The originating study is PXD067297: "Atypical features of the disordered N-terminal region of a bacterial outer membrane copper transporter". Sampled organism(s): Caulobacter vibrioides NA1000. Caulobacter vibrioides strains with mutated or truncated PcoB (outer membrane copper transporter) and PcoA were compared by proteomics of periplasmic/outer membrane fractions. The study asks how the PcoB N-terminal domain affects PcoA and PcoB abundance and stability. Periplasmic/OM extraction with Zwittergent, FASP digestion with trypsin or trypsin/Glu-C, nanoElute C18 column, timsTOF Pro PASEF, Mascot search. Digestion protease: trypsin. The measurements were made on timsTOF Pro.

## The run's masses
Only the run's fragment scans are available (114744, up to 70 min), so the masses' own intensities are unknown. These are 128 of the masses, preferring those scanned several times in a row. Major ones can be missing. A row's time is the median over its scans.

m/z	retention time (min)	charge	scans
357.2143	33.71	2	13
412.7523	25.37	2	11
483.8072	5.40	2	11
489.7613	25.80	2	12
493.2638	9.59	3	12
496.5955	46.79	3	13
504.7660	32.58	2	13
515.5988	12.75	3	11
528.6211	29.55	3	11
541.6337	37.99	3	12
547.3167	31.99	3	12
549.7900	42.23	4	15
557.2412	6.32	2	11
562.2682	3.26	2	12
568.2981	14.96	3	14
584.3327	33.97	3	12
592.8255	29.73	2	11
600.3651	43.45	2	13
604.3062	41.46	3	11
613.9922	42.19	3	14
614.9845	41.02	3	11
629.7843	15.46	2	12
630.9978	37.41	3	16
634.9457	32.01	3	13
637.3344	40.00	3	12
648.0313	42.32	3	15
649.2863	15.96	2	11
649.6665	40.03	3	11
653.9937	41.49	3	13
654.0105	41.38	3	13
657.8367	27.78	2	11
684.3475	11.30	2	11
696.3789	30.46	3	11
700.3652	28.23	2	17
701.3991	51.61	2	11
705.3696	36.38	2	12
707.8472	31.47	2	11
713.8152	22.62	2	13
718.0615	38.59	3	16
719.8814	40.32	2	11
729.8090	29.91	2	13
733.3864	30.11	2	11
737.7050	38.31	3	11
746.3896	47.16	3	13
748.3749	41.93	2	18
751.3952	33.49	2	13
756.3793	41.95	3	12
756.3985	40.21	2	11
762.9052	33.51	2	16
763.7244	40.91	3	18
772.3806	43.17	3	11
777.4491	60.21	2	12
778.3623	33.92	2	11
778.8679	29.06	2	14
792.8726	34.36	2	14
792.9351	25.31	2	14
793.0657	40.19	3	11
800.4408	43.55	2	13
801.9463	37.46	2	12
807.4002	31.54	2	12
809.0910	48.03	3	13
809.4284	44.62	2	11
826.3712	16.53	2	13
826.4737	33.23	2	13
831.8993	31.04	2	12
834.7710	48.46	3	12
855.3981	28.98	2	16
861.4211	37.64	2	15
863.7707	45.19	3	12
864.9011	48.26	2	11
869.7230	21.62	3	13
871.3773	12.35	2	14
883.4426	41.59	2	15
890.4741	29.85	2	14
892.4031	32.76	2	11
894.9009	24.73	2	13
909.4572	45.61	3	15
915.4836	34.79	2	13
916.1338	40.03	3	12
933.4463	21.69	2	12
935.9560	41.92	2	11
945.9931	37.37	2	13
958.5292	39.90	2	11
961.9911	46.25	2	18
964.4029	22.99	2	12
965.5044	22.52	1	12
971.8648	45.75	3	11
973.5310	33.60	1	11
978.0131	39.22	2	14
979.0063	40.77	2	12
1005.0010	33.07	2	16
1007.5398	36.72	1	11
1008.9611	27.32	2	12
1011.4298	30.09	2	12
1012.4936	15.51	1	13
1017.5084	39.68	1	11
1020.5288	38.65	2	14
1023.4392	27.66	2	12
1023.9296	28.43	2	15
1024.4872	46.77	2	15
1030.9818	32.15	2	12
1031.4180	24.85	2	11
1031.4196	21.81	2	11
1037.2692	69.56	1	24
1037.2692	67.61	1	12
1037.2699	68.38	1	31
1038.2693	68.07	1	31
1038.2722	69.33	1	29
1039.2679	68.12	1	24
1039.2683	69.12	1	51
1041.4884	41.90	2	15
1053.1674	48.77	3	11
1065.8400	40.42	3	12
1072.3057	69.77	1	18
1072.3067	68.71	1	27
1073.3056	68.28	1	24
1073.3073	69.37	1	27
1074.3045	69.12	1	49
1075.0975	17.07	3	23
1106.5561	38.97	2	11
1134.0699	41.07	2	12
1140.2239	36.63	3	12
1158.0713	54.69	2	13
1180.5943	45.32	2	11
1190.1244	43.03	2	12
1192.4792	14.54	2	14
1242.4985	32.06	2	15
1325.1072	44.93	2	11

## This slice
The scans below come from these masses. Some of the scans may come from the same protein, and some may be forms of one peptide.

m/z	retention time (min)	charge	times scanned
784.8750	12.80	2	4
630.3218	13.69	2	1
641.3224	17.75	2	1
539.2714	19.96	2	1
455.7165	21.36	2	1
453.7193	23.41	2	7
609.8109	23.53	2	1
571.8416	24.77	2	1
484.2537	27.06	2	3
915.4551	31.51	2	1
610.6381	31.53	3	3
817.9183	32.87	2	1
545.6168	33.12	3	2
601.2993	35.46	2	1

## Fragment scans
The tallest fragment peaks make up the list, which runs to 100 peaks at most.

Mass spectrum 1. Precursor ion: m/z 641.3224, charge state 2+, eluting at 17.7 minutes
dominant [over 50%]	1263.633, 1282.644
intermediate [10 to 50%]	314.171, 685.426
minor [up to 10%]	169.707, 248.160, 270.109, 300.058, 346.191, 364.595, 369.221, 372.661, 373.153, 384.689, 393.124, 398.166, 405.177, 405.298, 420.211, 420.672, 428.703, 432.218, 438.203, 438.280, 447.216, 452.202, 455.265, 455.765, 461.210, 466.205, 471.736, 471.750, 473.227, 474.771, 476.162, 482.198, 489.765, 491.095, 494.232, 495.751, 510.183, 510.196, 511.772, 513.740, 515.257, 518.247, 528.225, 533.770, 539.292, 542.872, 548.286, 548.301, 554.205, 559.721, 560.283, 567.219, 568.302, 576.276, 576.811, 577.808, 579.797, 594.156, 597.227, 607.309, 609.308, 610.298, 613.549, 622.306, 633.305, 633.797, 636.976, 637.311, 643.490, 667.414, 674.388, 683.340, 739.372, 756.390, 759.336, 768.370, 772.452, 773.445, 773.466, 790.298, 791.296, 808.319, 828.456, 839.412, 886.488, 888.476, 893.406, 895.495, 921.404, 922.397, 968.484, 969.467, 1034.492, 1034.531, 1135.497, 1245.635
Best match: EGEGHSPNLLTK
Reliability: 0.99
From: carbonic anhydrase (CCNA_03687, A0A0H3CE14)
Peak assignments: 248.160 y2; 452.202 b9-H2O++; 455.265 y8++; 455.765 y8++ isotope; 461.210 b9++; 474.771 y9-H2O++; 482.198 a5; 510.196 b5; 539.292 y10-H2O++; 548.286 y10++; 568.302 y11-NH3++; 576.811 y11++; 597.227 b6; 667.414 y6-H2O; 685.426 y6; 772.452 y7; 790.298 b8-H2O; 791.296 b8-NH3; 808.319 b8; 893.406 a9; 921.404 b9; 1034.492 b10

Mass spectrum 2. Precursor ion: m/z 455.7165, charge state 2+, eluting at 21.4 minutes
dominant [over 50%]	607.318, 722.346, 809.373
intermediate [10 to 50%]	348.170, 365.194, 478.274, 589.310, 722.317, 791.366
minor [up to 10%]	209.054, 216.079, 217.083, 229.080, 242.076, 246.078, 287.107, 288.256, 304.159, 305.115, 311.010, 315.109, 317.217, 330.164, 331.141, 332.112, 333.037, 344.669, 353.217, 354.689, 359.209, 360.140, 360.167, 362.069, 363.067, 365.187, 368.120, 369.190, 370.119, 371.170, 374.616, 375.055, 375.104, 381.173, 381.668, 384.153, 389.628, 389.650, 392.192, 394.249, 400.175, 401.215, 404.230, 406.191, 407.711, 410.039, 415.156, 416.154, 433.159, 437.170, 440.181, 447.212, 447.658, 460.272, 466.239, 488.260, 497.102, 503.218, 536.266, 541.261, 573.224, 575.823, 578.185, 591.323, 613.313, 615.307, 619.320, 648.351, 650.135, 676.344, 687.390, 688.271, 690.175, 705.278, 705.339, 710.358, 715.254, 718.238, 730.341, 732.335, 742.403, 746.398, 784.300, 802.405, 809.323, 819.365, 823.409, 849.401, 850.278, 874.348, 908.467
Best match: TSDEIW[Trp->Kynurenin]R
Reliability: 0.90
From: Beta-barrel porin type 2 (CCNA_00162, A0A0H3C3X1)
Peak assignments: 304.159 y4++; 348.170 y2-NH3; 365.194 y2; 433.159 b4; 447.212 precursor-NH3++; 478.274 y3; 589.310 y4-H2O; 607.318 y4; 722.346 y5; 791.366 y6-H2O; 809.373 y6

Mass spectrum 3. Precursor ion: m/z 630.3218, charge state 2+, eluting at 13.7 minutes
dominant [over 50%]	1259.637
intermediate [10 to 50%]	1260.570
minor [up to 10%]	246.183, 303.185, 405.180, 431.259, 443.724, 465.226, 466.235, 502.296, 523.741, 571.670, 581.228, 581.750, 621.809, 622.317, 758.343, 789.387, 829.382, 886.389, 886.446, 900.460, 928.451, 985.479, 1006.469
Best match: PRPDYEAVGQK
Reliability: 0.90
From: Beta-barrel porin type 2 (CCNA_00162, A0A0H3C3X1)
Peak assignments: 431.259 y4; 466.235 b4; 502.296 y5; 621.809 precursor-NH3++; 758.343 b6; 829.382 b7; 928.451 b8; 985.479 b9; 1006.469 y9; 1259.637 precursor

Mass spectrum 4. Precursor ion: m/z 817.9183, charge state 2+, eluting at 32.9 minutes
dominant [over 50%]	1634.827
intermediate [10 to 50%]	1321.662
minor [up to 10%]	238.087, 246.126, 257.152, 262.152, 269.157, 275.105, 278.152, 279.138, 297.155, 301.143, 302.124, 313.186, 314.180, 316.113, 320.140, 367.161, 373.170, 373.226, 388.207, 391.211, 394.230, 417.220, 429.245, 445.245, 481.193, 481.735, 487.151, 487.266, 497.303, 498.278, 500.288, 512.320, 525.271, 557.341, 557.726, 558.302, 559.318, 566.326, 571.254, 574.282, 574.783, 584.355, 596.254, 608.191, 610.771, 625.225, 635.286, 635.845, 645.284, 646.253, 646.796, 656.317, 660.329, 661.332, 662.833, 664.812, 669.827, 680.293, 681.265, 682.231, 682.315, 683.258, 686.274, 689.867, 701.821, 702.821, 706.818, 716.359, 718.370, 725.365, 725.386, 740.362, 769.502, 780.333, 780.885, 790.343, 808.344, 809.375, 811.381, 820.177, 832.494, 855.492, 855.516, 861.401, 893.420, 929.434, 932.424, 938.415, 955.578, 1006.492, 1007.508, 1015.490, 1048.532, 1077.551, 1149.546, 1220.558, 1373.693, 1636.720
Best match: GQKPFAIIVGC[Carbamidomethyl]SDSR
Reliability: 0.99
From: carbonic anhydrase (CCNA_03687, A0A0H3CE14)
Peak assignments: 262.152 y2; 297.155 b3-NH3; 314.180 b3; 497.303 b10-H2O++; 558.302 b5; 661.332 y12++; 681.265 y6; 725.386 y13++; 780.333 y7; 780.885 y14-NH3++; 855.516 b8; 893.420 y8; 1006.492 y9; 1077.551 y10; 1321.662 y12; 1373.693 b13

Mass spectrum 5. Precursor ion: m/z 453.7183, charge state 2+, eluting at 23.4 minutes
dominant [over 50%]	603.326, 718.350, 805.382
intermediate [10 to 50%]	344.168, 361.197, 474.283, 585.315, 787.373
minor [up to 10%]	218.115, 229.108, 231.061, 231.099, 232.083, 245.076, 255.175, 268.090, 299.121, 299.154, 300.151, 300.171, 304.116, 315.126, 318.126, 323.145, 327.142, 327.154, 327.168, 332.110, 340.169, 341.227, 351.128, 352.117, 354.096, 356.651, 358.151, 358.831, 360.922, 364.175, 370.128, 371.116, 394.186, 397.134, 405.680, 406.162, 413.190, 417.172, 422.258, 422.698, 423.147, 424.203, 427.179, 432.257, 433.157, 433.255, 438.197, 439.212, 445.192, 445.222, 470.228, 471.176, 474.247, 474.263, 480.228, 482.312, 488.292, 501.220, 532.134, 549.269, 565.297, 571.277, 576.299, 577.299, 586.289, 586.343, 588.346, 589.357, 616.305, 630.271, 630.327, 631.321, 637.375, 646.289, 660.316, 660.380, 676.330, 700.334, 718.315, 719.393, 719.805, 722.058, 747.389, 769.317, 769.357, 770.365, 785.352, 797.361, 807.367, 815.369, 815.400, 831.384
Relative to scan 2, this peptide measures about 4.00 Da lighter. Shared peaks include that scan's b4. Moved by the same mass: scan 2's y2 to 361.197, y3 to 474.283, y4 to 603.326, y5 to 718.350, y6 to 805.382.
Best match: TSDEIWR
Reliability: 0.99
From: Beta-barrel porin type 2 (CCNA_00162, A0A0H3C3X1)
Peak assignments: 245.076 internal DE; 300.171 internal IW; 304.116 b3; 332.110 internal SDE; 344.168 y2-NH3; 361.197 y2; 394.186 y6-H2O++; 433.157 b4; 445.192 internal SDEI; 474.283 y3; 585.315 y4-H2O; 603.326 y4; 700.334 y5-H2O; 718.350 y5; 787.373 y6-H2O; 805.382 y6

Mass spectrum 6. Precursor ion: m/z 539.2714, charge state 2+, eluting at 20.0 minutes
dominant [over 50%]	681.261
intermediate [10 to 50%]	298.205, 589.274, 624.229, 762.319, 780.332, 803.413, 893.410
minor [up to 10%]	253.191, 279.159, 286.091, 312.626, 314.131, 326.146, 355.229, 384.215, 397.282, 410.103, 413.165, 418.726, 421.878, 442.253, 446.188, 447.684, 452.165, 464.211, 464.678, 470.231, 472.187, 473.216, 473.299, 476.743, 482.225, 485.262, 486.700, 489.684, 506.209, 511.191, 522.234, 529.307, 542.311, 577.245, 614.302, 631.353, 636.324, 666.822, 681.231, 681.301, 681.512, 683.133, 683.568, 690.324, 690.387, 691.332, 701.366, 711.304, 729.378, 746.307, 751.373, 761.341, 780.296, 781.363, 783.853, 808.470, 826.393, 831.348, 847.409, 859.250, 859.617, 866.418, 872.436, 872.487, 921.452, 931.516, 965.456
Compared with scan 4, the neutral mass is about 557.29 Da lighter. Recurring here: scan 4's y6, y7 and y8.
Best match: AIIVGC[Carbamidomethyl]SDSR
Reliability: 0.99
From: carbonic anhydrase (CCNA_03687, A0A0H3CE14)
Peak assignments: 312.626 y5++; 397.282 b4; 464.211 y4; 681.261 y6; 701.366 b7; 762.319 y7-H2O; 780.332 y7; 893.410 y8

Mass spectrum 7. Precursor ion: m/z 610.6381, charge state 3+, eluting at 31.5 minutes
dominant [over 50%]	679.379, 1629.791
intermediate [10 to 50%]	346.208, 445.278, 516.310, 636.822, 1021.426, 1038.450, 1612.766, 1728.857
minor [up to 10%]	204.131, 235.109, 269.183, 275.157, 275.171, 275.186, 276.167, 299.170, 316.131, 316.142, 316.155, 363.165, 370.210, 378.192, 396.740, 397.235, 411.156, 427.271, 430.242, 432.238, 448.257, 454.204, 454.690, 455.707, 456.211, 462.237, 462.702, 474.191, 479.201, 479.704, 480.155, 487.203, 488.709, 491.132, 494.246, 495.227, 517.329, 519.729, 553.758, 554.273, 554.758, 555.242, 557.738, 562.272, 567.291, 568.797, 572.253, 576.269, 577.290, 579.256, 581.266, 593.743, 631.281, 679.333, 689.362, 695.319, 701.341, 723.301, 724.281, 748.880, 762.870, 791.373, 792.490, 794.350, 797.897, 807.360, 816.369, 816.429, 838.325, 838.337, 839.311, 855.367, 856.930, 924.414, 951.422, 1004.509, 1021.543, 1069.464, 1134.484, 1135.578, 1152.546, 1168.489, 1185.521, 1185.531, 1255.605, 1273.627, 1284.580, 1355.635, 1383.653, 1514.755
Best match: TVDLEHNDNIYAVAAGK
Reliability: 0.99
From: Beta-barrel porin type 2 (CCNA_00162, A0A0H3C3X1)
Peak assignments: 204.131 y2; 235.109 internal YA; 275.171 y3; 299.170 internal VAAG; 316.155 b3; 346.208 y4; 396.740 y8++; 445.278 y5; 462.237 internal NIYA; 462.702 b8++; 516.310 y6; 519.729 b9++; 576.269 b10++; 636.822 y12++; 679.379 y7; 701.341 y13++; 748.880 y14-H2O++; 791.373 b7-H2O; 924.414 b8; 1004.509 y10-NH3; 1021.426 b9-NH3; 1021.543 y10; 1038.450 b9; 1134.484 b10-NH3; 1135.578 y11; 1255.605 y12-NH3; 1383.653 y13-H2O; 1514.755 y14; 1612.766 y15-NH3; 1629.791 y15; 1728.857 y16

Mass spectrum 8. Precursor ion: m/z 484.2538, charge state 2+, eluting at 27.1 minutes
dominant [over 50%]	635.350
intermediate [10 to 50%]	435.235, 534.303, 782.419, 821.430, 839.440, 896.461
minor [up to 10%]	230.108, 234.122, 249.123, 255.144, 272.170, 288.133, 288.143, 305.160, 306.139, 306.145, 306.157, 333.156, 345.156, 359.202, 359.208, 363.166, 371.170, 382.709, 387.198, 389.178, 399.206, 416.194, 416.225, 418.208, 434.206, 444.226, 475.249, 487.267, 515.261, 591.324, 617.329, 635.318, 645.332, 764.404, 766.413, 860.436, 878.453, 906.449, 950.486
Best match: AGGFTVYPR
Reliability: 0.99
From: Beta-barrel porin type 2 (CCNA_00162, A0A0H3C3X1)
Peak assignments: 249.123 internal FT; 255.144 y2-NH3; 272.170 y2; 288.133 internal GFT-H2O; 305.160 a4; 306.145 internal GFT; 333.156 b4; 363.166 internal GGFT; 382.709 y6-H2O++; 416.194 b5-H2O; 418.208 y3-NH3; 434.206 b5; 435.235 y3; 475.249 precursor-H2O++; 515.261 b6-H2O; 534.303 y4; 635.350 y5; 764.404 y6-H2O; 782.419 y6; 821.430 y7-H2O; 839.440 y7; 878.453 y8-H2O; 896.461 y8

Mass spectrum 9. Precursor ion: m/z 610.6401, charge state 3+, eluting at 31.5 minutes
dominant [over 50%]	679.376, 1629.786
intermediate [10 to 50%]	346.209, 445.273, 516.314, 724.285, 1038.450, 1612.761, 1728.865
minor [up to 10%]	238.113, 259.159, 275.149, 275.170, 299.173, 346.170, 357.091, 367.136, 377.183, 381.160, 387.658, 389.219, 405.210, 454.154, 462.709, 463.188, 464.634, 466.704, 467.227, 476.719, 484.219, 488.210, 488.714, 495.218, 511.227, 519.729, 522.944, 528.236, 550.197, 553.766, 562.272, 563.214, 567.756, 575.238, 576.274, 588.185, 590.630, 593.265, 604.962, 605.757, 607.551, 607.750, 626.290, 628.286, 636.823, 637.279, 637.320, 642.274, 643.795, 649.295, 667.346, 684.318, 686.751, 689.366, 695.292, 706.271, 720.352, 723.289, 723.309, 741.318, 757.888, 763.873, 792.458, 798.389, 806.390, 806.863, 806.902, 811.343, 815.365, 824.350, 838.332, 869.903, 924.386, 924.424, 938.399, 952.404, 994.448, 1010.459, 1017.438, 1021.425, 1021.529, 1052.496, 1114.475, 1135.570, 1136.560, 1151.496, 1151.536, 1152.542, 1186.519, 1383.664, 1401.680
Same precursor as scan 7 and at about the same time. Recurring here: scan 7's y5, y6, y7, y10, y11, y12++, y15 and y16.
Best match: TVDLEHNDNIYAVAAGK
Reliability: 0.99
From: Beta-barrel porin type 2 (CCNA_00162, A0A0H3C3X1)
Peak assignments: 275.170 y3; 299.173 internal VAAG; 346.209 y4; 367.136 internal HND; 445.273 y5; 462.709 b8++; 495.218 internal DLEH; 516.314 y6; 519.729 b9++; 567.756 b10-NH3++; 576.274 b10++; 604.962 precursor-NH3+++; 636.823 y12++; 637.320 y12++ isotope; 649.295 b11-NH3++; 679.376 y7; 684.318 b12-H2O++; 757.888 y14++; 792.458 y8; 806.390 y15-H2O++; 1010.459 a9; 1021.425 b9-NH3; 1021.529 y10; 1038.450 b9; 1135.570 y11; 1151.536 b10; 1152.542 b10 isotope; 1383.664 y13-H2O; 1401.680 y13; 1612.761 y15-NH3; 1629.786 y15; 1728.865 y16

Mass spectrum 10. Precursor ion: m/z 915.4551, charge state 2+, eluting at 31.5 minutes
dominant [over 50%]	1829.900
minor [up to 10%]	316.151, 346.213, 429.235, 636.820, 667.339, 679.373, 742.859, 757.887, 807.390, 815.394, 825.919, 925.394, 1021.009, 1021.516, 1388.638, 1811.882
The same neutral mass as scan 9, at another charge and at about the same time. Shared peaks include scan 9's y4, y7, y10, y12++ and y14++.
Best match: TVDLEHNDNIYAVAAGK
Reliability: 0.90
From: Beta-barrel porin type 2 (CCNA_00162, A0A0H3C3X1)
Peak assignments: 316.151 b3; 346.213 y4; 429.235 b4; 636.820 y12++; 679.373 y7; 742.859 b13++; 757.887 y14++; 815.394 y15++; 1021.516 y10; 1829.900 precursor

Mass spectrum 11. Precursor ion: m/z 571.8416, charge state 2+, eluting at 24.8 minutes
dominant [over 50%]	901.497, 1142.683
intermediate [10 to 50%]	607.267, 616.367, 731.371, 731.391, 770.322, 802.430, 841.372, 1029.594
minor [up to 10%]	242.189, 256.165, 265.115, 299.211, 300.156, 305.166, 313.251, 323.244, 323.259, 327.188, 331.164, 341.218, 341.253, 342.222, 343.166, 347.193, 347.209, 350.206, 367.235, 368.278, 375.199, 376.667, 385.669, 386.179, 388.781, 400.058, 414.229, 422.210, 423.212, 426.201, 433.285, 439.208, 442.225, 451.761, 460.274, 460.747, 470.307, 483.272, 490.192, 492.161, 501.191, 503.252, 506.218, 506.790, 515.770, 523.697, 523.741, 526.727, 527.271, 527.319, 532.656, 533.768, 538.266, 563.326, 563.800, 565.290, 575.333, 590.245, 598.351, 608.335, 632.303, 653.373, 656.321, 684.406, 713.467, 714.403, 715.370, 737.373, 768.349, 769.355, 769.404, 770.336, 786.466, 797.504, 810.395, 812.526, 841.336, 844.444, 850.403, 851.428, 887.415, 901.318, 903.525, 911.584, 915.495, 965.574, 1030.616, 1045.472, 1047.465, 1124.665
Best match: LKVADGVLAEK
Reliability: 0.99
From: carbonic anhydrase (CCNA_03687, A0A0H3CE14)
Peak assignments: 242.189 b2; 323.244 b3-H2O; 341.218 internal GVLA; 341.253 b3; 347.193 y3; 460.274 y4; 506.790 y10-NH3++; 527.319 b5; 563.326 precursor-NH3++; 598.351 y6-H2O; 616.367 y6; 731.391 y7; 802.430 y8; 901.497 y9; 1029.594 y10; 1142.683 precursor
Another precursor seems to contribute: VGFAYTDTDR (2+), giving 506.218 y4; 538.266 b5; 607.267 y5; 770.336 y6; 841.372 y7

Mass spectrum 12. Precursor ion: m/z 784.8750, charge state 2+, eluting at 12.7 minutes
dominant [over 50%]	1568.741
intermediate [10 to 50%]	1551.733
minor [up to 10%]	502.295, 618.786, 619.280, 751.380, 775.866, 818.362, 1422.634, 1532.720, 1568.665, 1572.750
Best match: ERPRPDYEAVGQK and an aluminium ion in place of three protons (+23.958 Da), position not fixed by the fragments
Reliability: 0.40
From: Beta-barrel porin type 2 (CCNA_00162, A0A0H3C3X1), if the peptide is right
Peak assignments: 502.295 y5; 619.280 b10++; 751.380 b6; 775.866 precursor-H2O++; 818.362 y7; 1422.634 b12; 1568.741 precursor

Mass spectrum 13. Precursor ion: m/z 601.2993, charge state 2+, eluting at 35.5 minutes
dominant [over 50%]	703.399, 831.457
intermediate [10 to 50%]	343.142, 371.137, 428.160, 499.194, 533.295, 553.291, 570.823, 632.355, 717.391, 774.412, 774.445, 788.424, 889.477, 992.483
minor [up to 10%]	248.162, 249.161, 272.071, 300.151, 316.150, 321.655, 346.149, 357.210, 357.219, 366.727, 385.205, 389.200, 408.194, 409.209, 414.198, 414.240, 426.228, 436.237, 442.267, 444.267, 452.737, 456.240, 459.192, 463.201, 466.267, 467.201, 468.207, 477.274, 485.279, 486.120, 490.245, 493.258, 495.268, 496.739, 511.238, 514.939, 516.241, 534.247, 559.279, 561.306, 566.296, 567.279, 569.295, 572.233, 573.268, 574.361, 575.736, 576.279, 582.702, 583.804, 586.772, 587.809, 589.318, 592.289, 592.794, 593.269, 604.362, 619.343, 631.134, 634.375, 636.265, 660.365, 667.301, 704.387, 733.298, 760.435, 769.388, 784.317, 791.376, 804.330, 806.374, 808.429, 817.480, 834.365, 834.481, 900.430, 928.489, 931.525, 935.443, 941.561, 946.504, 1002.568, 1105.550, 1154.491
Best match: C[Pyro-carbamidomethyl]GAVGAAVDVATK
Reliability: 0.70
From: carbonic anhydrase (CCNA_03687, A0A0H3CE14), if the peptide is right
Peak assignments: 248.162 y2; 272.071 b3; 343.142 a4; 371.137 b4; 385.205 internal AVDV; 428.160 b5; 499.194 b6; 533.295 y5; 592.289 precursor-H2O++; 592.794 precursor-NH3++; 632.355 y6; 703.399 y7; 774.445 y8; 784.317 b9; 831.457 y9

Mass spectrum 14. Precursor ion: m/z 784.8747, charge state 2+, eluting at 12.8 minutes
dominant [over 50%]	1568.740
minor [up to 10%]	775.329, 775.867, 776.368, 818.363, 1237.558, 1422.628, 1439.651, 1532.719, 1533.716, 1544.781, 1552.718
Best match: ERPRPDYEAVGQK + an aluminium ion in place of three protons (+23.958 Da) (site open)
Reliability: 0.40
From: Beta-barrel porin type 2 (CCNA_00162, A0A0H3C3X1), if the peptide is right
Peak assignments: 775.329 b6; 775.867 precursor-H2O++; 776.368 precursor-NH3++; 1237.558 b10; 1422.628 b12; 1568.740 precursor

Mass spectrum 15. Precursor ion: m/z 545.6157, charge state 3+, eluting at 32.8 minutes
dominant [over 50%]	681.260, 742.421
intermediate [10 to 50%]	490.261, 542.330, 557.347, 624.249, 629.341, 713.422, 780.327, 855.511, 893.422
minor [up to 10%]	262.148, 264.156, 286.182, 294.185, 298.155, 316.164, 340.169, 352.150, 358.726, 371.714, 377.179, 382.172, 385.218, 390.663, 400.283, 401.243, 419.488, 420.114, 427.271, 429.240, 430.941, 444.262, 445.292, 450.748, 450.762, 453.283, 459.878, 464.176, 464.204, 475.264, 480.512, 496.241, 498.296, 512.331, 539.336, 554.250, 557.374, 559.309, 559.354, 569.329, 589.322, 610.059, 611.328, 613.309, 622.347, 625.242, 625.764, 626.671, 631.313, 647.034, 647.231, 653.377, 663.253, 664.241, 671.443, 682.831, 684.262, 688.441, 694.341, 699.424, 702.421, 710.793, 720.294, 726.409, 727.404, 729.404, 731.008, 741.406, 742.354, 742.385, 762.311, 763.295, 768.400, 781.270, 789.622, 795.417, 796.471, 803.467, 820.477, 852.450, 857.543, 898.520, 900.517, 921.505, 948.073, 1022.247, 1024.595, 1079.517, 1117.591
Same neutral mass as scan 4, in a different charge state and at about the same time. Recurring here: that scan's b8, y2, y6, y7 and y8.
Best match: GQKPFAIIVGC[Carbamidomethyl]SDSR
Reliability: 0.99
From: carbonic anhydrase (CCNA_03687, A0A0H3CE14)
Peak assignments: 262.148 y2; 286.182 a3; 316.164 internal PFA; 371.714 b7++; 377.179 y3; 390.663 y7++; 420.114 internal GC[Carbamidomethyl]SD; 444.262 internal KPFA; 464.204 y4; 542.330 internal PFAII; 611.328 b6-H2O; 624.249 y5; 629.341 b6; 663.253 y6-H2O; 664.241 y6-NH3; 681.260 y6; 742.421 b7; 762.311 y7-H2O; 763.295 y7-NH3; 780.327 y7; 855.511 b8; 893.422 y8

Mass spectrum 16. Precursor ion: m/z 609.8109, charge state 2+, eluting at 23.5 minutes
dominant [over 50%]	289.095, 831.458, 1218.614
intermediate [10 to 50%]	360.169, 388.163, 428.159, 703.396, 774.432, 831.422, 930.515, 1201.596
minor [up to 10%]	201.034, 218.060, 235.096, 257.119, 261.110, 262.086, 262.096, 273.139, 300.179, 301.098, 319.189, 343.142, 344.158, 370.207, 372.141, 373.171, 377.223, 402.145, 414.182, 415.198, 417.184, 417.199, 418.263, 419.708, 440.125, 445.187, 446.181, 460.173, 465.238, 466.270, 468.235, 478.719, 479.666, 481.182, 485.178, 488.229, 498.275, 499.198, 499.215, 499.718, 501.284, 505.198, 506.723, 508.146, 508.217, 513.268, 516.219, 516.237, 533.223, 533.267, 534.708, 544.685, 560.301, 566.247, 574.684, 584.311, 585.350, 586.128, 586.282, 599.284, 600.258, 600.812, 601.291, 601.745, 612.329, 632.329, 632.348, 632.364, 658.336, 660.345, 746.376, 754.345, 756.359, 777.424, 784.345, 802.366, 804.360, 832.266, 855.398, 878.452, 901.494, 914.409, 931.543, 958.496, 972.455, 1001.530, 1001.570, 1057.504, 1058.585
Best match: C[Carbamidomethyl]GAVGAAVDVATK
Reliability: 0.99
From: carbonic anhydrase (CCNA_03687, A0A0H3CE14)
Peak assignments: 218.060 b2; 289.095 b3; 360.169 a4; 388.163 b4; 418.263 y4; 445.187 b5; 488.229 a6; 501.284 y11++; 516.219 b6; 600.812 precursor-H2O++; 601.291 precursor-NH3++; 632.364 y6; 703.396 y7; 774.432 y8; 831.458 y9; 930.515 y10; 1001.570 y11; 1058.585 y12; 1218.614 precursor

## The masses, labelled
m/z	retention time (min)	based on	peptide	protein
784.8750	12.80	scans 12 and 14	ERPRPDYEAVGQK + an aluminium ion in place of three protons (+23.958 Da) (site open) (only a guess)	Beta-barrel porin type 2 (A0A0H3C3X1), if the peptide is right
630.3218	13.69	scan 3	PRPDYEAVGQK	Beta-barrel porin type 2 (A0A0H3C3X1)
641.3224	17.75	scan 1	EGEGHSPNLLTK	carbonic anhydrase (A0A0H3CE14)
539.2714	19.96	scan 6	AIIVGC[Carbamidomethyl]SDSR	carbonic anhydrase (A0A0H3CE14)
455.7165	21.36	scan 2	TSDEIW[Trp->Kynurenin]R	Beta-barrel porin type 2 (A0A0H3C3X1)
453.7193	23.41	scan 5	TSDEIWR	Beta-barrel porin type 2 (A0A0H3C3X1)
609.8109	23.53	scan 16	C[Carbamidomethyl]GAVGAAVDVATK	carbonic anhydrase (A0A0H3CE14)
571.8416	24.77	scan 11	LKVADGVLAEK	carbonic anhydrase (A0A0H3CE14)
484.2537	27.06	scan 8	AGGFTVYPR	Beta-barrel porin type 2 (A0A0H3C3X1)
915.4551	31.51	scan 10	TVDLEHNDNIYAVAAGK	Beta-barrel porin type 2 (A0A0H3C3X1)
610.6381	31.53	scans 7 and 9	TVDLEHNDNIYAVAAGK	Beta-barrel porin type 2 (A0A0H3C3X1)
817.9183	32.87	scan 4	GQKPFAIIVGC[Carbamidomethyl]SDSR	carbonic anhydrase (A0A0H3CE14)
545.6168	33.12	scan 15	GQKPFAIIVGC[Carbamidomethyl]SDSR	carbonic anhydrase (A0A0H3CE14)
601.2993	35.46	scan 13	C[Pyro-carbamidomethyl]GAVGAAVDVATK (uncertain)	carbonic anhydrase (A0A0H3CE14), if the peptide is right

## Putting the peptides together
- Scans 1, 4, 6, 11, 15 and 16: 5 peptides of carbonic anhydrase (CCNA_03687, A0A0H3CE14). These scans cover residues 23-34, 117-131, 183-195 and 241-251 of its 275 residues. Scan 13 may belong here too.
- Scans 2, 3, 5, 7, 8, 9 and 10: 4 peptides of Beta-barrel porin type 2 (CCNA_00162, A0A0H3C3X1). These scans cover residues 42-61 and 63-86 of its 422 residues. Scans 12 and 14 may belong here too.